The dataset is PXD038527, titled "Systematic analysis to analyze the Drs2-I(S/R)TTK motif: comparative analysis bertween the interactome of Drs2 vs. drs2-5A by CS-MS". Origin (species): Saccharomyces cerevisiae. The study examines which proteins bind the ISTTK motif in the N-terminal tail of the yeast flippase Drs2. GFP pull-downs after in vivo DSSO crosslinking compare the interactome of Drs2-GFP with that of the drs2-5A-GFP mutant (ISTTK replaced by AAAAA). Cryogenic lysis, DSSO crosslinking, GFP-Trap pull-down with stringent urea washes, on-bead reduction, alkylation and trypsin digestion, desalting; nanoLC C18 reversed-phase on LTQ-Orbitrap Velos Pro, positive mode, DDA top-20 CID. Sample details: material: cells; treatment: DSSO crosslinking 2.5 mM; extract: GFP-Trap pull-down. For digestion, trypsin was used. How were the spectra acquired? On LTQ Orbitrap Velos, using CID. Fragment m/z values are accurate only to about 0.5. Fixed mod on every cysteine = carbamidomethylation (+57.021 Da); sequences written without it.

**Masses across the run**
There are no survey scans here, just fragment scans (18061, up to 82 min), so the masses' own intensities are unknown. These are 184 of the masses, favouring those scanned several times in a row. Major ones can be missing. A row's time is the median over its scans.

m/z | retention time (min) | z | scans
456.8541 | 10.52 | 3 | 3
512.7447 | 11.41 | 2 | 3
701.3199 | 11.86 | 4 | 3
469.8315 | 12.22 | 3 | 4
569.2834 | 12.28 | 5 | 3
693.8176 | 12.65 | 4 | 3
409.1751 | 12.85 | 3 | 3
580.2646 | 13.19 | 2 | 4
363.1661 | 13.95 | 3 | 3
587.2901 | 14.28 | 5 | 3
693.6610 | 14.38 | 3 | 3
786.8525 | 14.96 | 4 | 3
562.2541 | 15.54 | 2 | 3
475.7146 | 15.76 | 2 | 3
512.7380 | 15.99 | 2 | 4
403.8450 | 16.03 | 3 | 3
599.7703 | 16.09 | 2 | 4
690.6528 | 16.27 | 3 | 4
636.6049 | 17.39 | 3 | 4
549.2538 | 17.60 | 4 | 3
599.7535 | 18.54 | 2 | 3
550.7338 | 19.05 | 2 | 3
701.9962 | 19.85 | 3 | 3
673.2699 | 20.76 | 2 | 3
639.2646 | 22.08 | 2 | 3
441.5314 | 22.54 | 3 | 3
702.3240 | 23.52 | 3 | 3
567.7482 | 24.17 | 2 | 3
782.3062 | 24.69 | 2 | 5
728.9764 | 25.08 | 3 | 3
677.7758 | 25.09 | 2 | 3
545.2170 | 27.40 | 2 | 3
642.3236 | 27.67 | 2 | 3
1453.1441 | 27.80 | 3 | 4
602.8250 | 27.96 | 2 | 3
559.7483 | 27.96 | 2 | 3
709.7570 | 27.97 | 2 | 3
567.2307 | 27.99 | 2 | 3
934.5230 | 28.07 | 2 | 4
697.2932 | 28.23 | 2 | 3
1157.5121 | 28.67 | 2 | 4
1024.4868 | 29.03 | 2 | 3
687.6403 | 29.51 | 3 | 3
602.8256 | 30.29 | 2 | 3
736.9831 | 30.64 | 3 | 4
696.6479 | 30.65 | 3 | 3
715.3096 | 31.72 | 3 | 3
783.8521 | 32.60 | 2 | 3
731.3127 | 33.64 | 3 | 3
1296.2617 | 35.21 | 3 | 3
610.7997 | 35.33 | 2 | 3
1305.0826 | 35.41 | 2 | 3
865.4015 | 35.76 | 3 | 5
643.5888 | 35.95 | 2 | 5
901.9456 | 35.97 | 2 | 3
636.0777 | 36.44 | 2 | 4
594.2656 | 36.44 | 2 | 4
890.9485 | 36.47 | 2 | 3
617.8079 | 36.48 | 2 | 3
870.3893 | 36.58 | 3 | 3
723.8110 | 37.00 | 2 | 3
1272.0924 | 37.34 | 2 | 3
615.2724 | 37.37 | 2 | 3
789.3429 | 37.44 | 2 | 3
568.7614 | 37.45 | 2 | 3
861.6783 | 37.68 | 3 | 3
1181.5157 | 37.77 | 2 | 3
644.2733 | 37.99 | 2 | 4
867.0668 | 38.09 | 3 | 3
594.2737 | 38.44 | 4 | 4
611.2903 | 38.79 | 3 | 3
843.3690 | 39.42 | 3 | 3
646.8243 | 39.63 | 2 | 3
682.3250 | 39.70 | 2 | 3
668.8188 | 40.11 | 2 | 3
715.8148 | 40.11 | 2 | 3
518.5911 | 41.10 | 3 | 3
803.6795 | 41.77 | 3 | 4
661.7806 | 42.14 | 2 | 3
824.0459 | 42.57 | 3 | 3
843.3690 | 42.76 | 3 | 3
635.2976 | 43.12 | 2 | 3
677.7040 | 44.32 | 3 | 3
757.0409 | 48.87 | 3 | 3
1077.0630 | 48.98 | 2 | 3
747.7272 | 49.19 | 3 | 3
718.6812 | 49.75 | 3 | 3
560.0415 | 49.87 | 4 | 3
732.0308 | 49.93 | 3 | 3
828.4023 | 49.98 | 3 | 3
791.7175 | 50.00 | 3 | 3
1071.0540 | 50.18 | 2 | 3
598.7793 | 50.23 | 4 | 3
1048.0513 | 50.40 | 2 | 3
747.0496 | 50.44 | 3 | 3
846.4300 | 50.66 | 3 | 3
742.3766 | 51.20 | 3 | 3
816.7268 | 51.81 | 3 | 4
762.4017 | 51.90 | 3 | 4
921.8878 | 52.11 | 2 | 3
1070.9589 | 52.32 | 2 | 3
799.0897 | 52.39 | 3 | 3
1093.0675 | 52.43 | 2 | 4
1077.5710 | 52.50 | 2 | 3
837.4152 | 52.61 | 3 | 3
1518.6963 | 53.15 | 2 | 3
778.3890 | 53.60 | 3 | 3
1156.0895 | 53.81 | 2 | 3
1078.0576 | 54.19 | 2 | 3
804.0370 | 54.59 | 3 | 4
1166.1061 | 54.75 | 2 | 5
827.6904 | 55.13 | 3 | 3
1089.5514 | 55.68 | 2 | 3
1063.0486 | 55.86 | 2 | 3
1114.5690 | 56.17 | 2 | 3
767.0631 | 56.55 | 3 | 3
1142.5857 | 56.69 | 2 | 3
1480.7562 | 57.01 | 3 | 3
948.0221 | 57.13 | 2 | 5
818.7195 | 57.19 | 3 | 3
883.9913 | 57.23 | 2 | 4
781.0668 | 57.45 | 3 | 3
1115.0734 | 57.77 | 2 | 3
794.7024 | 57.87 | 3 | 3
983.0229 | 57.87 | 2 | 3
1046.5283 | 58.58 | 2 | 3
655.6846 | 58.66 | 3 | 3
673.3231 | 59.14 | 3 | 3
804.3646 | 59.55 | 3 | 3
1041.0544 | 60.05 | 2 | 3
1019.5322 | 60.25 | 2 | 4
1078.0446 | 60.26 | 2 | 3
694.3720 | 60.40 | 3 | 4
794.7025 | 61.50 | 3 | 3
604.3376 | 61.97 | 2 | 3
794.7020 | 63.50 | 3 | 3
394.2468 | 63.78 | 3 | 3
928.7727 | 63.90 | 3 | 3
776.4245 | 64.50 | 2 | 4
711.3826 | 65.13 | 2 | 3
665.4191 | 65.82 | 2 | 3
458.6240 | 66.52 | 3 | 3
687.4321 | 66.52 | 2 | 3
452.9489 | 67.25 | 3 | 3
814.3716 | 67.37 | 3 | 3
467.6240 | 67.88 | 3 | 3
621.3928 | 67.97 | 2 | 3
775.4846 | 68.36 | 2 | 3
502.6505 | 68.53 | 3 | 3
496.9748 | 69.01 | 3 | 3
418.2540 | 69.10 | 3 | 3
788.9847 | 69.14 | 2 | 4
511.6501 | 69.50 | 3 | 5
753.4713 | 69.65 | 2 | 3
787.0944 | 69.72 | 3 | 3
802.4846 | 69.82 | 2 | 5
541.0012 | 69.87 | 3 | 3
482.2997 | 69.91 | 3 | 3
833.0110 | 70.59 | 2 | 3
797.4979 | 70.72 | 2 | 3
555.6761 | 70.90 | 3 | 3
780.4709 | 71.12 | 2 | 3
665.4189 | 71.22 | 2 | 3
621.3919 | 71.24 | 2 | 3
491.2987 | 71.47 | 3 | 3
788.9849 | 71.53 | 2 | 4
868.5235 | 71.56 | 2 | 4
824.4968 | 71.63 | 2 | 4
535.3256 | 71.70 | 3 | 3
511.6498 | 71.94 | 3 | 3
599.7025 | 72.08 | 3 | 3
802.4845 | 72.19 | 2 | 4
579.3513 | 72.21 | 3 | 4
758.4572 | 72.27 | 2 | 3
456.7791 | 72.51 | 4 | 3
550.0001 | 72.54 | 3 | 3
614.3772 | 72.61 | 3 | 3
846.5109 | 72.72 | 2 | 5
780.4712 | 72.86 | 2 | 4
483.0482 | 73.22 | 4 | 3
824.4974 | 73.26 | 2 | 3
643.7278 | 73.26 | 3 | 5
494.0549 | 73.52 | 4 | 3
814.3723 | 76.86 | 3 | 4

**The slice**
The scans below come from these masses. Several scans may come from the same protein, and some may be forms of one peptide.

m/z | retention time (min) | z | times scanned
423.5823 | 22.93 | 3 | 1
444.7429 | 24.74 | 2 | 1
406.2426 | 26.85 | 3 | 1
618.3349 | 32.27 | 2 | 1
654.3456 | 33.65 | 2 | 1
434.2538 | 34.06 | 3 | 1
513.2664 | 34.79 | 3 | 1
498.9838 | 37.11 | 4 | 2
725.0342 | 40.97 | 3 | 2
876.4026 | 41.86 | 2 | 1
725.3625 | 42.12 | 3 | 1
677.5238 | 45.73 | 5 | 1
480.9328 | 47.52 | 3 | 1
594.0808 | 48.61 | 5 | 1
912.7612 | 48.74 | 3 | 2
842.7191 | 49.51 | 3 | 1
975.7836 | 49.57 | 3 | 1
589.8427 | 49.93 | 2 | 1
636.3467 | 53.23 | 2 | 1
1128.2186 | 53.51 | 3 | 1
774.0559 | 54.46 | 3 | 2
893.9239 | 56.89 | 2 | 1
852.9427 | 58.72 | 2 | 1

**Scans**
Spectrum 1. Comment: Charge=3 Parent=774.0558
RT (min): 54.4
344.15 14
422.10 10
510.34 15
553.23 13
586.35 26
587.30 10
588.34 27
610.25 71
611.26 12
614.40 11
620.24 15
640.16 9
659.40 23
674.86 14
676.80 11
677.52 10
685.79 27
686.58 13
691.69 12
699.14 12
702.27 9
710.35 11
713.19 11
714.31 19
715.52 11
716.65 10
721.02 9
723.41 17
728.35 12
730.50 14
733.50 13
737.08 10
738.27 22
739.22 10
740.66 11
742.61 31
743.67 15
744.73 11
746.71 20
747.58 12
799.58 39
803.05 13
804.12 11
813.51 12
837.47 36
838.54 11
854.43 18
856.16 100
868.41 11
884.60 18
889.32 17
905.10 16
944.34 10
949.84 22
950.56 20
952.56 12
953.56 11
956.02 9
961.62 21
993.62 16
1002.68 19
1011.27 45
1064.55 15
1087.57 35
Peptide matches: {"IWVLTGDRQETAINIGMSCR": 0.99}
Source protein: Phospholipid-transporting ATPase DRS2 (DRS2, P39524)
Fragment annotation:
mz,ion
422.10,y3
553.23,y4
610.25,y5
723.41,y6
837.47,y7
950.56,y8
854.43,y15 2+
905.10,y16 2+
961.62,y17 2+
1011.27,y18 2+
742.61,b13 2+
799.58,b14 2+
856.16,b15 2+
884.60,b16 2+
993.62,b18 2+
611.26,y5 13C
838.54,y7 13C

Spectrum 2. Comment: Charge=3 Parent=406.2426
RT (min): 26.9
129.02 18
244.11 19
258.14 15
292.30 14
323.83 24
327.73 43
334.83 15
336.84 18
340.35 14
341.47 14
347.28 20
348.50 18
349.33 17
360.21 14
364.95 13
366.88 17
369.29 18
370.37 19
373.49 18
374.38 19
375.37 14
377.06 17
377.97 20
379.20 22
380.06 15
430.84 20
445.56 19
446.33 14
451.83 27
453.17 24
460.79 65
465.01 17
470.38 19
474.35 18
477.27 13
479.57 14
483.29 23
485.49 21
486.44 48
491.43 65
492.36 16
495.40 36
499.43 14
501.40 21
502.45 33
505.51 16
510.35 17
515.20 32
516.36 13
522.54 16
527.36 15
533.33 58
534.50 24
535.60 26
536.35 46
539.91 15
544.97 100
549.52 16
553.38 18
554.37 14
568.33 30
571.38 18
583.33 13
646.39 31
Peptide matches: {"KVEITLEKEK": 0.99}
Source protein: Protein ERP2 (ERP2, P39704) (or a close relative)
Fragment annotation:
mz,ion
533.33,y4
646.39,y5
323.83,y5 2+
374.38,y6 2+
430.84,y7 2+
495.40,y8 2+
544.97,y9 2+
470.38,b4
571.38,b5
534.50,y4 13C

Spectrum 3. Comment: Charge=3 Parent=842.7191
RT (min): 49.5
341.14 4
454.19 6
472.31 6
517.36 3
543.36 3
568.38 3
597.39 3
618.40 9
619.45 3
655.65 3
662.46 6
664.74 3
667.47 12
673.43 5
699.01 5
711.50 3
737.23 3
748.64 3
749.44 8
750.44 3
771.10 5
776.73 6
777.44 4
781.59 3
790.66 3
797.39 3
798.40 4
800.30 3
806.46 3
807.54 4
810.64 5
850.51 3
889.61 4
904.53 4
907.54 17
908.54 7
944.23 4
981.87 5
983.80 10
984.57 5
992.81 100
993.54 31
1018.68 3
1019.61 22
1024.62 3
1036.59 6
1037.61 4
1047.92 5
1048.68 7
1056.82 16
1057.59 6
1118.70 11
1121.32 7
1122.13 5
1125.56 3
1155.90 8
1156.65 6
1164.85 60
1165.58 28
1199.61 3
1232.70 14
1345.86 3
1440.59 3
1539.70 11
Peptide matches: no peptide assigned

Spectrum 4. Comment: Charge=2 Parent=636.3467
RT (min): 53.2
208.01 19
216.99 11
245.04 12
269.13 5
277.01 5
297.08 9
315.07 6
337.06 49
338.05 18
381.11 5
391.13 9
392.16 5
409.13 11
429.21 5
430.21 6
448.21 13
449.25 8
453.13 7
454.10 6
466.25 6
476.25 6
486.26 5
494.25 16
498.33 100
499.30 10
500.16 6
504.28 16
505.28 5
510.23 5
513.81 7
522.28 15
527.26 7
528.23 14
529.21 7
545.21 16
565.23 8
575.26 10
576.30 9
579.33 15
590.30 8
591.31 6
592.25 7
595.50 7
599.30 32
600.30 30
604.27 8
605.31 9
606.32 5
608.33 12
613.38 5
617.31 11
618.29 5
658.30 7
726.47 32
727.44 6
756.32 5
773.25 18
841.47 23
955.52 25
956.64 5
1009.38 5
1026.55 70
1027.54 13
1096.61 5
Peptide matches: {"IMANDIDPLLR isolated at M+1": 0.99}
Source protein: Protein EMP46 (EMP46, Q12396)
Fragment annotation:
mz,ion
498.33,y4
613.38,y5
726.47,y6
841.47,y7
955.52,y8
1026.55,y9
513.81,y9 2+
579.33,y10 2+
245.04,b2
430.21,b4
545.21,b5
658.30,b6
773.25,b7
1096.61,b10
527.26,b5-H2O
528.23,b5-NH3
756.32,b7-NH3
216.99,a2
499.30,y4 13C
727.44,y6 13C
956.64,y8 13C
1027.54,y9 13C

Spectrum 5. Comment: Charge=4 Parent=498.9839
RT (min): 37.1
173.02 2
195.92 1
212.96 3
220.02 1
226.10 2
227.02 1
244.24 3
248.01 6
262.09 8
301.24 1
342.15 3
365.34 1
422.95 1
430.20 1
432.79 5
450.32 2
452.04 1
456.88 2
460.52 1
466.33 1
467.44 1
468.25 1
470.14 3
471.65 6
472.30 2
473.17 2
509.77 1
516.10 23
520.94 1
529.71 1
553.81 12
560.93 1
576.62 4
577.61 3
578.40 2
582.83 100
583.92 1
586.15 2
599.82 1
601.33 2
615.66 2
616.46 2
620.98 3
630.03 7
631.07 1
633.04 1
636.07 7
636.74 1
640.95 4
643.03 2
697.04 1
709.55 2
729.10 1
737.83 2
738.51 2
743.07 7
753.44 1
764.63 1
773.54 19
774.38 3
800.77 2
Peptide matches: {"SCSIAGHCYIDKIPEDK": 0.99}
Source protein: Phospholipid-transporting ATPase DRS2 (DRS2, P39524)
Fragment annotation:
mz,ion
262.09,y2
601.33,y5
640.95,y10 2+
737.83,y12 2+
773.54,y13 2+
516.10,y13 3+
553.81,y14 3+
582.83,y15 3+
248.01,b2

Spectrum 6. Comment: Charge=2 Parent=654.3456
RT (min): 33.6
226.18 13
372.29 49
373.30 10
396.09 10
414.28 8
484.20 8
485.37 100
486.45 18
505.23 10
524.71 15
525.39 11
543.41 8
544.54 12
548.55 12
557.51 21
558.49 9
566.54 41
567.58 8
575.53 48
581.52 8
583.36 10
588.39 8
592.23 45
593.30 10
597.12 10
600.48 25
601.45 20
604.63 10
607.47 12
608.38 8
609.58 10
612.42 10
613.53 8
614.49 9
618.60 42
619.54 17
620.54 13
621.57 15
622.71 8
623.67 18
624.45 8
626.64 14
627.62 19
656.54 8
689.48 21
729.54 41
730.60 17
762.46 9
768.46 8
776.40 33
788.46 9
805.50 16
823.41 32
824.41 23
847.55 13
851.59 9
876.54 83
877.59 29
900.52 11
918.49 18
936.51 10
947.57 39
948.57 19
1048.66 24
Peptide matches: {"ASTTAFEDIPKK": 0.99}
Source protein: Phospholipid-transporting ATPase accessory subunit CDC50 (CDC50, P25656)
Fragment annotation:
mz,ion
372.29,y3
485.37,y4
600.48,y5
729.54,y6
876.54,y7
947.57,y8
1048.66,y9
575.53,y10 2+
823.41,b8
936.51,b9
583.36,y5-NH3
566.54,y10-H2O 2+
414.28,b5-H2O
918.49,b9-H2O
373.30,y3 13C
486.45,y4 13C
730.60,y6 13C
877.59,y7 13C
948.57,y8 13C

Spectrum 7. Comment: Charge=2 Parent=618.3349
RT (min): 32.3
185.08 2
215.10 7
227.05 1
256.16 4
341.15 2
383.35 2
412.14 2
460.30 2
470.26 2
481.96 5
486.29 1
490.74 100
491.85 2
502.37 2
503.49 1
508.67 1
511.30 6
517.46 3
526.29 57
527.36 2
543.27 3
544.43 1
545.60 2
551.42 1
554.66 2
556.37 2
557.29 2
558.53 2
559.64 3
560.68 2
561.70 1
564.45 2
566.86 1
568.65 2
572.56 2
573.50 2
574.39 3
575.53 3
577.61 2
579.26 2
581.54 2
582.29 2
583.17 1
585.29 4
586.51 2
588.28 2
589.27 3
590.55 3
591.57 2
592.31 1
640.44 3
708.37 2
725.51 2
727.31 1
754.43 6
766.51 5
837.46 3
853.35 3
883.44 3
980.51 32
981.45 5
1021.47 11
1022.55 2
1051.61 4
Peptide matches: {"LAAPENEKPAPV": 0.99}
Source protein: Small ribosomal subunit protein uS19 (RPS15, Q01855)
Fragment annotation:
mz,ion
215.10,y2
383.35,y4
511.30,y5
640.44,y6
754.43,y7
883.44,y8
980.51,y9
490.74,y9 2+
1051.61,y10
526.29,y10 2+
256.16,b3
853.35,b8
1021.47,b10
708.37,b7-NH3
981.45,y9 13C
1022.55,b10 13C

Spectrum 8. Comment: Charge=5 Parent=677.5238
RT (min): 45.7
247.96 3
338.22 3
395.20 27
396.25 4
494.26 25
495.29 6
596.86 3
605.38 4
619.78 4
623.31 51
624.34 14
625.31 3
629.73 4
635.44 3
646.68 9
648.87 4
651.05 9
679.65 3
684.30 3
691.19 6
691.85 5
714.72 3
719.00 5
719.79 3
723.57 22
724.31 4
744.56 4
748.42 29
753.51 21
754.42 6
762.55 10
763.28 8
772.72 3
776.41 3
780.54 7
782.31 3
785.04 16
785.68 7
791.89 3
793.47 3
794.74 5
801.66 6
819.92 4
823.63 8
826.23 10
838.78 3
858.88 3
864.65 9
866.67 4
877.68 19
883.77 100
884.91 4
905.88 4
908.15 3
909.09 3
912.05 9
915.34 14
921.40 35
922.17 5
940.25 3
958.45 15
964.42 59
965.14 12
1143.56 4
Peptide matches: {"SCSIAGHCYIDKIPEDKTATVEDGIEVGYR": 0.90}
Source protein: Phospholipid-transporting ATPase DRS2 (DRS2, P39524)
Fragment annotation:
mz,ion
338.22,y2
395.20,y3
494.26,y4
623.31,y5
793.47,y7
940.25,y17 2+
753.51,b13 2+
826.23,b22 3+
864.65,b23 3+
883.77,b24 3+
921.40,b25 3+
964.42,b26 3+
605.38,y5-H2O
776.41,y7-NH3
396.25,y3 13C
495.29,y4 13C
624.34,y5 13C

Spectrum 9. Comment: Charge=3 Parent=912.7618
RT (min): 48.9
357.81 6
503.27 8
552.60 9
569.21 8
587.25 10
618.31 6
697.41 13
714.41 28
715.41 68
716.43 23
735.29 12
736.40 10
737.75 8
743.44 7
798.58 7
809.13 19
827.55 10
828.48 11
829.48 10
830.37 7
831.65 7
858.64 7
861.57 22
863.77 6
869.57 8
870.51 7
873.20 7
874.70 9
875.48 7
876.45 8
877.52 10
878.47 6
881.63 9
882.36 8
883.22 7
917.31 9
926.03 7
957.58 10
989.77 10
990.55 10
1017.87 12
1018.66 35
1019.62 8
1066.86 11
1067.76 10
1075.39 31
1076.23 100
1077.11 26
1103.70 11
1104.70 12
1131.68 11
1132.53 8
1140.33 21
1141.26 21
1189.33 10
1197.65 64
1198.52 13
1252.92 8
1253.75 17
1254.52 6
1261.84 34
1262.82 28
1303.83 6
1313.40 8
Peptide matches: {"LTENENGEQSCELQFEIPN(deam)DIKK": 0.90}
Source protein: Phospholipid-transporting ATPase accessory subunit CDC50 (CDC50, P25656)
Fragment annotation:
mz,ion
503.27,y4
618.31,y5
715.41,y6
828.48,y7
957.58,y8
1104.70,y9
861.57,y14 2+
1018.66,y17 2+
1075.39,y18 2+
1140.33,y19 2+
798.58,y20 3+
1261.84,y21 2+
587.25,b5
697.41,y6-H2O
809.13,y13-H2O 2+
881.63,b15-H2O 2+
716.43,y6 13C

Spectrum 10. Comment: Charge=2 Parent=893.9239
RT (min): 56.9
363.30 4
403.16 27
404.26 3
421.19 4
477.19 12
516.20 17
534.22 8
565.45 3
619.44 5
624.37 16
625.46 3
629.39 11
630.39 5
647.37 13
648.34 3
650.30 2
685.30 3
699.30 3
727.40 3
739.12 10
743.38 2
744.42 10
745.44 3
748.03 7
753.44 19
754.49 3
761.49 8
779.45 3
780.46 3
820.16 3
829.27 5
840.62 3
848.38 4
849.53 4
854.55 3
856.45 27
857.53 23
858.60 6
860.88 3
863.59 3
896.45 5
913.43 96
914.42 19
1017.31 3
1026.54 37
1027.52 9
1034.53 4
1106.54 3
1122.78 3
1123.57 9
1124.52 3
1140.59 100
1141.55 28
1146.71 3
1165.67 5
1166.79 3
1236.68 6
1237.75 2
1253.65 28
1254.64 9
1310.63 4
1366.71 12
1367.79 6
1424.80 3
Peptide matches: {"EYQLLNICEFNSTR": 0.99}
Source protein: Phospholipid-transporting ATPase DRS2 (DRS2, P39524)
Fragment annotation:
mz,ion
363.30,y3
477.19,y4
624.37,y5
753.44,y6
913.43,y7
1026.54,y8
1140.59,y9
1253.65,y10
1366.71,y11
748.03,y12 2+
421.19,b3
534.22,b4
647.37,b5
761.49,b6
1034.53,b8
1310.63,b10
1424.80,b11
896.45,y7-NH3
1123.57,y9-NH3
1236.68,y10-NH3
739.12,y12-H2O 2+
403.16,b3-H2O
516.20,b4-H2O
629.39,b5-H2O
743.38,b6-H2O
744.42,b6-NH3
856.45,b7-H2O
1146.71,b9-NH3
619.44,a5
625.46,y5 13C
648.34,b5 13C
745.44,b6-NH3 13C
754.49,y6 13C
914.42,y7 13C
1027.52,y8 13C
1124.52,y9-NH3 13C
1141.55,y9 13C
1237.75,y10-NH3 13C
1254.64,y10 13C
1367.79,y11 13C

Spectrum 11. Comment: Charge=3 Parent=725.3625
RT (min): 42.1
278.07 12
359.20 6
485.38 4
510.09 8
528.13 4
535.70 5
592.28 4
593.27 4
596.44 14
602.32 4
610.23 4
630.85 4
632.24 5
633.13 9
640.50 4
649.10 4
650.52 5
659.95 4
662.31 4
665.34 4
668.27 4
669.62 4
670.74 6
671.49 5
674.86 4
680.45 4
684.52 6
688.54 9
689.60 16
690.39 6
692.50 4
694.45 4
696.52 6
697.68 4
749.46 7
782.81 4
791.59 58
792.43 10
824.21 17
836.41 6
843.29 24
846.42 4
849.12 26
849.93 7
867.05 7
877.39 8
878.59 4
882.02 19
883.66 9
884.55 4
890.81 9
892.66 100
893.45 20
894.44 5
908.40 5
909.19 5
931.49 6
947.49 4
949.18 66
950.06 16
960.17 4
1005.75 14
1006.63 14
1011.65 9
Peptide matches: {"YNISDSRPHVQQFQN(deam)AIR": 0.90, "YNISDSRPHVQQFQ(deam)NAIR": 0.10}
Source protein: Phospholipid-transporting ATPase DRS2 (DRS2, P39524)
Fragment annotation (best match):
mz,ion
359.20,y3
602.32,y5
749.46,y6
877.39,y7
791.59,y13 2+
849.12,y14 2+
892.66,y15 2+
949.18,y16 2+
633.13,y16 3+
278.07,b2
836.41,b7
908.40,b15 2+
883.66,y15-H2O 2+
662.31,b6-H2O
1005.75,y8 or y17 2+

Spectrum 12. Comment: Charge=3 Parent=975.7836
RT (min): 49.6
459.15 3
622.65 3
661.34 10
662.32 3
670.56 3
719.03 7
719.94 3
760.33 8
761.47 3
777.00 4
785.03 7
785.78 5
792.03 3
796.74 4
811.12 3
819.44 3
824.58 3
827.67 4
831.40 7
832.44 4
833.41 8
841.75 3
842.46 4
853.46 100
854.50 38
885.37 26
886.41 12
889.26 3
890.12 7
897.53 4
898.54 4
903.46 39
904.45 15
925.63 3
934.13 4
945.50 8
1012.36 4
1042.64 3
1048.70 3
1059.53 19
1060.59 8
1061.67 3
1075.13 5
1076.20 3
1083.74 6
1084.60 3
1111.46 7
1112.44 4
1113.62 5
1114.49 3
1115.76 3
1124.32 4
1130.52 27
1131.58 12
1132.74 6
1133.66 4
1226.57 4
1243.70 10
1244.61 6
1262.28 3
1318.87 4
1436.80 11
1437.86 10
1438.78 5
Peptide matches: {"TLTDEHEADVNNDDIIANNAVEEIDR": 0.99}
Source protein: Protein ERP2 (ERP2, P39704)
Fragment annotation:
mz,ion
661.34,y5
760.33,y6
831.40,y7
945.50,y8
1059.53,y9
1130.52,y10
1243.70,y11
897.53,b8
1012.36,b9
1111.46,b10
1226.57,y11-NH3
662.32,y5 13C
761.47,y6 13C
832.44,y7 13C
1060.59,y9 13C
1131.58,y10 13C
1244.61,y11 13C

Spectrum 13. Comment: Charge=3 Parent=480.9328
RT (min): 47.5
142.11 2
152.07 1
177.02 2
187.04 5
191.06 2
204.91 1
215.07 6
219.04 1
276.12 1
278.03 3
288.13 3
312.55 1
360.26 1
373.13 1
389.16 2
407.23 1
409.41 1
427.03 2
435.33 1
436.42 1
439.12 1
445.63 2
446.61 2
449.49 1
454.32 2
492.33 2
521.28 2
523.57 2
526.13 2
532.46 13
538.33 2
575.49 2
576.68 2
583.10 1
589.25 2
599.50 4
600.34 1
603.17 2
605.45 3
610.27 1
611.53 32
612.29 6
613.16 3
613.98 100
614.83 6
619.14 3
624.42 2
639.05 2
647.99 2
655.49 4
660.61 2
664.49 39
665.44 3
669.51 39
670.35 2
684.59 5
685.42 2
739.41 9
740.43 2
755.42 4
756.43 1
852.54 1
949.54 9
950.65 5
Peptide matches: {"LTYNPLDNHLLK": 0.99}
Source protein: Protein EMP46 (EMP46, Q12396)
Fragment annotation:
mz,ion
624.42,y5
739.41,y6
949.54,y8
532.46,y9 2+
613.98,y10 2+
664.49,y11 2+
215.07,b2
655.49,y11-H2O 2+
740.43,y6 13C
950.65,y8 13C

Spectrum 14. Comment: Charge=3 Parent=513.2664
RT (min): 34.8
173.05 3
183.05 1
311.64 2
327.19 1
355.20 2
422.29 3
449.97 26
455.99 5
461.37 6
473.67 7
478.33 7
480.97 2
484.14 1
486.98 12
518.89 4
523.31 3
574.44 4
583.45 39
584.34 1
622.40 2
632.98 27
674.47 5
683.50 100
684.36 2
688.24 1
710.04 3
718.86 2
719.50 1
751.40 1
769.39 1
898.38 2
Peptide matches: {"TATVEDGIEVGYRK": 0.99}
Source protein: Phospholipid-transporting ATPase DRS2 (DRS2, P39524)
Fragment annotation:
mz,ion
523.31,y4
622.40,y5
461.37,y8 2+
518.89,y9 2+
583.45,y10 2+
632.98,y11 2+
422.29,y11 3+
683.50,y12 2+
455.99,y12 3+
718.86,y13 2+
173.05,b2
574.44,y10-H2O 2+
710.04,y13-H2O 2+
449.97,b9-H2O 2+ or y12-H2O 3+

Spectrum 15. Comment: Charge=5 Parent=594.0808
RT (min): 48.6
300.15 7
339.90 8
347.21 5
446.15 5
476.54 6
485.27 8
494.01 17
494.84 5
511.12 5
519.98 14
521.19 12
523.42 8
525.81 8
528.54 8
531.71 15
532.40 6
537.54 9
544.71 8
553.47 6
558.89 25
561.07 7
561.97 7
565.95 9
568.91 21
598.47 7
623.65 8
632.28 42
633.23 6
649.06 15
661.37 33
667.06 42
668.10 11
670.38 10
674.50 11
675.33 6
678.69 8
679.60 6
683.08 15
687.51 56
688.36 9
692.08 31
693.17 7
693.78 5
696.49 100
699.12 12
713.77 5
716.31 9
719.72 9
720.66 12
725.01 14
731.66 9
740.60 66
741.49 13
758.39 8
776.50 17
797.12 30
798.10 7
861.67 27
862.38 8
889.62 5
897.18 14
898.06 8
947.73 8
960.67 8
Peptide matches: {"ANSDKELNNSTAEIFSEAHDDFVEKR": 0.99}
Source protein: Phospholipid-transporting ATPase DRS2 (DRS2, P39524)
Fragment annotation:
mz,ion
339.90,y5 2+
523.42,y8 2+
558.89,y9 2+
667.06,y11 2+
740.60,y12 2+
797.12,y13 2+
897.18,y15 2+
947.73,y16 2+
632.28,y16 3+
699.12,y18 3+
758.39,b7
494.01,b9 2+
537.54,b10 2+
661.37,y17 3+ or y5-NH3
861.67,y14 2+ or b16 2+

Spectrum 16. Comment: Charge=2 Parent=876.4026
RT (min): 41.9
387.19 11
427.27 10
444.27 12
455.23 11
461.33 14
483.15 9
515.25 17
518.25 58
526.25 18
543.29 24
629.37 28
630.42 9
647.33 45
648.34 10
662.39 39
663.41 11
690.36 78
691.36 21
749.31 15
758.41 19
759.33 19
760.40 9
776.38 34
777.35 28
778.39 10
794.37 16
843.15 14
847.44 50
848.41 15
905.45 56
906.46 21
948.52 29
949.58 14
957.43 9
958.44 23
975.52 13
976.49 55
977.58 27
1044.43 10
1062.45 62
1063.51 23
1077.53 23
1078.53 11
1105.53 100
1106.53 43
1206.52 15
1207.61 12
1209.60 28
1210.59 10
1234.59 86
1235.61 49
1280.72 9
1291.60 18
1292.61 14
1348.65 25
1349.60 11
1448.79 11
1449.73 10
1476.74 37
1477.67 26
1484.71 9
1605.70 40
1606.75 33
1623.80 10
Peptide matches: {"(pyro)-QRGFAFSQAEEGGQEK": 0.99}
Source protein: Phospholipid-transporting ATPase DRS2 (DRS2, P39524)
Fragment annotation:
mz,ion
461.33,y4
518.25,y5
647.33,y6
776.38,y7
847.44,y8
975.52,y9
1062.45,y10
1209.60,y11
1280.72,y12
1484.71,y14
543.29,b5
690.36,b6
777.35,b7
905.45,b8
976.49,b9
1105.53,b10
1234.59,b11
1291.60,b12
1348.65,b13
1476.74,b14
1605.70,b15
387.19,y3-NH3
629.37,y6-H2O
758.41,y7-H2O
957.43,y9-H2O
1623.80,y15-NH3
455.23,b4-NH3
526.25,b5-NH3
515.25,a5
662.39,a6
749.31,a7
948.52,a9
1077.53,a10
444.27,a4 or y4-NH3
958.44,b9-H2O or y9-NH3
630.42,y6-H2O 13C
648.34,y6 13C
691.36,b6 13C
778.39,b7 13C
848.41,y8 13C
906.46,b8 13C
977.58,b9 13C
1063.51,y10 13C
1106.53,b10 13C
1210.59,y11 13C
1235.61,b11 13C
1292.61,b12 13C
1349.60,b13 13C
1477.67,b14 13C
1606.75,b15 13C

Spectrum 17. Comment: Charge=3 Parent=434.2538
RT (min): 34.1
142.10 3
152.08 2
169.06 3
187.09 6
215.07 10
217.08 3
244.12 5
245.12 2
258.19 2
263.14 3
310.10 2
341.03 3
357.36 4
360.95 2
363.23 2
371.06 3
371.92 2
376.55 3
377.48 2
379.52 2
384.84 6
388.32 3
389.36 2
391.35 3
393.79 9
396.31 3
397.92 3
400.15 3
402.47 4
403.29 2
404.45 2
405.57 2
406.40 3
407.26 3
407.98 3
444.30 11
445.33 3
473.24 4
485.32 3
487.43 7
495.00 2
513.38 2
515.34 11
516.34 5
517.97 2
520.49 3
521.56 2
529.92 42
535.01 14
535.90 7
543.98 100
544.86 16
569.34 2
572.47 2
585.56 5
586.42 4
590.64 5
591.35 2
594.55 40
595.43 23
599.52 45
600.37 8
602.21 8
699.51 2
Peptide matches: {"LTLKNESASLPK": 0.99}
Source protein: Phospholipid-transporting ATPase accessory subunit CDC50 (CDC50, P25656)
Fragment annotation:
mz,ion
244.12,y2
444.30,y4
515.34,y5
543.98,y10 2+
594.55,y11 2+
215.07,b2
393.79,b7 2+
535.01,y10-H2O 2+
187.09,a2
445.33,y4 13C
516.34,y5 13C

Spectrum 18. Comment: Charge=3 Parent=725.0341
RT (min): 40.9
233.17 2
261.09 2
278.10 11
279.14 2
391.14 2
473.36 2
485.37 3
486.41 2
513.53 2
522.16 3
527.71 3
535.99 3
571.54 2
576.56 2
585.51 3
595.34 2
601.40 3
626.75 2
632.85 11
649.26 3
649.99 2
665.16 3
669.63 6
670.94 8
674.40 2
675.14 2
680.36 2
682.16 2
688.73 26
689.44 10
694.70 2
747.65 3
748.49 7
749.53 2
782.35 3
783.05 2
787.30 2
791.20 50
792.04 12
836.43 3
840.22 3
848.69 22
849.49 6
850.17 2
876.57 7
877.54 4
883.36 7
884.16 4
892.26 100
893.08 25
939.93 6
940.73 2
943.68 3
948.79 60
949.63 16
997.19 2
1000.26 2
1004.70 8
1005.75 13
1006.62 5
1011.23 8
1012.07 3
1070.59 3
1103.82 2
Compared with scan 11, this peptide measures about 0.99 Da lighter. Recurring here: that scan's b2, b7, y13 2+, y14 2+, y15 2+, y16 2+ and y16 3+.
Peptide matches: {"YNISDSRPHVQQFQNAIR": 0.99}
Source protein: Phospholipid-transporting ATPase DRS2 (DRS2, P39524)
Fragment annotation:
mz,ion
473.36,y4
601.40,y5
748.49,y6
876.57,y7
1004.70,y8
669.63,y11 2+
747.65,y12 2+
791.20,y13 2+
848.69,y14 2+
892.26,y15 2+
948.79,y16 2+
632.85,y16 3+
1005.75,y17 2+
670.94,y17 3+
278.10,b2
680.36,b6
836.43,b7
1070.59,b9
535.99,b9 2+
585.51,b10 2+
943.68,b16 2+
1000.26,b17 2+
749.53,y6 13C
877.54,y7 13C

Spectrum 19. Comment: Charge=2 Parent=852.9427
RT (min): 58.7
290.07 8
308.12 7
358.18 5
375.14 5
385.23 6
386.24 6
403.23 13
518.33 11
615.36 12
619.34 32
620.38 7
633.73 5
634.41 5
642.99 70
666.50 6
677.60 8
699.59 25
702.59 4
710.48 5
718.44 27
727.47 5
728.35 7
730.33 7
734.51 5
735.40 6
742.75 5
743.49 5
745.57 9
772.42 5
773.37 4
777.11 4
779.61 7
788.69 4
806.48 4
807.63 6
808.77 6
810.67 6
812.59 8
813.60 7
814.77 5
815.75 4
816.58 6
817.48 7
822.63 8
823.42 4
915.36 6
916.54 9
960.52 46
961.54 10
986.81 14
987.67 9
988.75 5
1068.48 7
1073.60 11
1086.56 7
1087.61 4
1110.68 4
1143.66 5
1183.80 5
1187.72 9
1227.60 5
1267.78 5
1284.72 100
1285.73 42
Peptide matches: {"GYSLPNLLEVTDQQK": 0.99}
Source protein: Protein EMP46 (EMP46, Q12396)
Fragment annotation:
mz,ion
619.34,y5
718.44,y6
960.52,y8
1073.60,y9
1284.72,y11
642.99,y11 2+
699.59,y12 2+
308.12,b3
745.57,b7
1086.56,b10
385.23,y3-H2O
1267.78,y11-NH3
615.36,b6-NH3
727.47,b7-H2O
728.35,b7-NH3
403.23,b4-H2O or y3
518.33,y4 or b5
1187.72,y10 or b11
620.38,y5 13C
961.54,y8 13C
1087.61,b10 13C
1285.73,y11 13C

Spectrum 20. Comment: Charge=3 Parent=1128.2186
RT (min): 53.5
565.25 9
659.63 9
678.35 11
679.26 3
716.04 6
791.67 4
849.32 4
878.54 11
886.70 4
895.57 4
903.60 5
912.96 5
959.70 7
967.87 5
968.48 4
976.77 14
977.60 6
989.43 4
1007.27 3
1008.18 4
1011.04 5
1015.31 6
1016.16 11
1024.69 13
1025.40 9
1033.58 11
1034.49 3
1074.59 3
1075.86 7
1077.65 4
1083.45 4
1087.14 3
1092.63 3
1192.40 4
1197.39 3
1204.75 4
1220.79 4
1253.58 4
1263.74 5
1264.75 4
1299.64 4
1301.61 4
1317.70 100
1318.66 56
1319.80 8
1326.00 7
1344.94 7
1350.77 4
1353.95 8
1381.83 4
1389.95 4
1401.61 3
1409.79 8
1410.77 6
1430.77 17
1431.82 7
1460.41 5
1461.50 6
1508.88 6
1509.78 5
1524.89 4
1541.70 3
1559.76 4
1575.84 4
Peptide matches: {"IYNTLKDQTDASSASNNELPNDLSIITETSK": 0.99}
Source protein: Recyclin-1 (RCY1, P39531)
Fragment annotation:
mz,ion
565.25,y5
678.35,y6
878.54,y8
1220.79,y11
1317.70,y12
659.63,y12 2+
1430.77,y13
1559.76,y14
1077.65,b9
1263.74,b11
1350.77,b12
1508.88,b14
976.77,b18 2+
1033.58,b19 2+
1409.79,b26 2+
1460.41,b27 2+
1524.89,b28 2+
1024.69,b19-H2O 2+
679.26,y6 13C
1264.75,b11 13C
1318.66,y12 13C
1431.82,y13 13C
1509.78,b14 13C

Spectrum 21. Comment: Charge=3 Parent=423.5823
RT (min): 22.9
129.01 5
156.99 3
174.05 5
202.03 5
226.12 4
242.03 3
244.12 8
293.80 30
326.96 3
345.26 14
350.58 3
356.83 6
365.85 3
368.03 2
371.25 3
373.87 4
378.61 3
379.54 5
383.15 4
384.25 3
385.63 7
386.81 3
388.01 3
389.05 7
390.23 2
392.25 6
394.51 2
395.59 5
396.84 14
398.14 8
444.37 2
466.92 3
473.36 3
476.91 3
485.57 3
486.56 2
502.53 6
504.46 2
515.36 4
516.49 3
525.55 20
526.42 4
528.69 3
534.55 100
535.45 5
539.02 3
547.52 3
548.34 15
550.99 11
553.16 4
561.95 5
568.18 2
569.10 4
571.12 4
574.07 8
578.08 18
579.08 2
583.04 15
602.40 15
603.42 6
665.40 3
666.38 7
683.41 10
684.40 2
Peptide matches: {"NSPIRDIKPTK": 0.98}
Source protein: Recyclin-1 (RCY1, P39531)
Fragment annotation:
mz,ion
345.26,y3
473.36,y4
293.80,y5 2+
534.55,y9 2+
578.08,y10 2+
202.03,b2
683.41,b6
525.55,y9-H2O 2+
684.40,b6 13C

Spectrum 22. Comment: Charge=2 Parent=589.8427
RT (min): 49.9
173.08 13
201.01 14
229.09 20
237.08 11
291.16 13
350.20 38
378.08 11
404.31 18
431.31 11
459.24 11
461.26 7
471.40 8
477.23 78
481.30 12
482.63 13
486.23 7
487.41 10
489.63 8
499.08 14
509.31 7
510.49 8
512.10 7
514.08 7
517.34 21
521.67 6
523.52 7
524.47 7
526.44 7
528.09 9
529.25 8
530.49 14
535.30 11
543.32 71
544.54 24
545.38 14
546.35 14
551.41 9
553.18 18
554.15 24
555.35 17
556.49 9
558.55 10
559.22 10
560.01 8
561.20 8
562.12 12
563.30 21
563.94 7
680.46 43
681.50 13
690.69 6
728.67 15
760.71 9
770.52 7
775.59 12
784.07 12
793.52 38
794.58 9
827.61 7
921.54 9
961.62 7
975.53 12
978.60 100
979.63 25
Peptide matches: {"SIGQLYIISGK": 0.99}
Source protein: Recyclin-1 (RCY1, P39531)
Fragment annotation:
mz,ion
291.16,y3
404.31,y4
517.34,y5
680.46,y6
793.52,y7
921.54,y8
461.26,y8 2+
978.60,y9
546.35,y10 2+
201.01,b2
975.53,b9
961.62,y9-NH3
481.30,b5-H2O
173.08,a2
471.40,a5
681.50,y6 13C
794.58,y7 13C
979.63,y9 13C

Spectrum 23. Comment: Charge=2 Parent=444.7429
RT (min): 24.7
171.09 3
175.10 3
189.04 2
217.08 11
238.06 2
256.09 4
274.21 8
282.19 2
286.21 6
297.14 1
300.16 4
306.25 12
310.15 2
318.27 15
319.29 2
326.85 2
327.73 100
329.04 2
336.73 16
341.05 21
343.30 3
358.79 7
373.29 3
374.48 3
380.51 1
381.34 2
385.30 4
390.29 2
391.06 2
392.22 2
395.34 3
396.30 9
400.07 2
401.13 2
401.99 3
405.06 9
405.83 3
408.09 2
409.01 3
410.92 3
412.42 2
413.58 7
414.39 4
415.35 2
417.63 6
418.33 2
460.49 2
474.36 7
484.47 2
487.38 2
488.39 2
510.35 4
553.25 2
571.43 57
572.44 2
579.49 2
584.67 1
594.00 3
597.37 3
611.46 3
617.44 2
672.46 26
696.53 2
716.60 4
Peptide matches: {"TDTPTVVR": 0.99}
Source protein: Phospholipid-transporting ATPase DRS2 (DRS2, P39524)
Fragment annotation:
mz,ion
175.10,y1
274.21,y2
373.29,y3
474.36,y4
571.43,y5
286.21,y5 2+
672.46,y6
336.73,y6 2+
217.08,b2
318.27,b3
327.73,y6-H2O 2+
300.16,b3-H2O
597.37,b6-H2O
572.44,y5 13C

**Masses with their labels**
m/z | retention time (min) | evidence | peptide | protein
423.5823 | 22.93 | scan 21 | NSPIRDIKPTK | RCY1
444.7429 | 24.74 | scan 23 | TDTPTVVR | DRS2
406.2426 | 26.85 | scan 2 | KVEITLEKEK | ERP2 (or a close relative)
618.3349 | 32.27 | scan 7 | LAAPENEKPAPV | RPS15
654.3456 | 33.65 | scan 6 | ASTTAFEDIPKK | CDC50
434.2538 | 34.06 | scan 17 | LTLKNESASLPK | CDC50
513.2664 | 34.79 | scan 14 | TATVEDGIEVGYRK | DRS2
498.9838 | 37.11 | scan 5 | SCSIAGHCYIDKIPEDK | DRS2
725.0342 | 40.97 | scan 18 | YNISDSRPHVQQFQNAIR | DRS2
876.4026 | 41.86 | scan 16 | (pyro)-QRGFAFSQAEEGGQEK | DRS2
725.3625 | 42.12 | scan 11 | YNISDSRPHVQQFQN(deam)AIR (site uncertain) | DRS2
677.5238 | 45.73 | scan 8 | SCSIAGHCYIDKIPEDKTATVEDGIEVGYR | DRS2
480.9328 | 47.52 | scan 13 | LTYNPLDNHLLK | EMP46
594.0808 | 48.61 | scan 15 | ANSDKELNNSTAEIFSEAHDDFVEKR | DRS2
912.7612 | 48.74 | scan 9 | LTENENGEQSCELQFEIPN(deam)DIKK | CDC50
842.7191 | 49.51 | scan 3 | no label | -
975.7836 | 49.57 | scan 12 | TLTDEHEADVNNDDIIANNAVEEIDR | ERP2
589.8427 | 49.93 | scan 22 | SIGQLYIISGK | RCY1
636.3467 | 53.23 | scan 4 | IMANDIDPLLR isolated at M+1 | EMP46
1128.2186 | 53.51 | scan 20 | IYNTLKDQTDASSASNNELPNDLSIITETSK | RCY1
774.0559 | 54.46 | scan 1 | IWVLTGDRQETAINIGMSCR | DRS2
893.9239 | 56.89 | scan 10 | EYQLLNICEFNSTR | DRS2
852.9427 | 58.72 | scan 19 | GYSLPNLLEVTDQQK | EMP46

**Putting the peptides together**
- Scans 1, 5, 8, 10, 11, 14, 15, 16, 18 and 23: 9 peptides of Phospholipid-transporting ATPase DRS2 (DRS2, P39524). These scans cover residues 273-298, 536-543, 574-604, 689-702, 831-850, 1244-1261 and 1272-1287 of its 1355 residues.
- Scans 2 and 12: 2 peptides of Protein ERP2 (ERP2, P39704). These scans cover residues 116-151 of its 215 residues. 1 of the peptides could also come from a close relative.
- Scans 4, 13 and 19: 3 peptides of Protein EMP46 (EMP46, Q12396). These scans cover residues 59-73, 211-222 and 330-340 of its 444 residues.
- Scans 6, 9 and 17: 3 peptides of Phospholipid-transporting ATPase accessory subunit CDC50 (CDC50, P25656). These scans cover residues 84-95, 113-135 and 284-295 of its 391 residues.
- Scans 20, 21 and 22: 3 peptides of Recyclin-1 (RCY1, P39531). These scans cover residues 395-425, 678-688 and 774-784 of its 840 residues.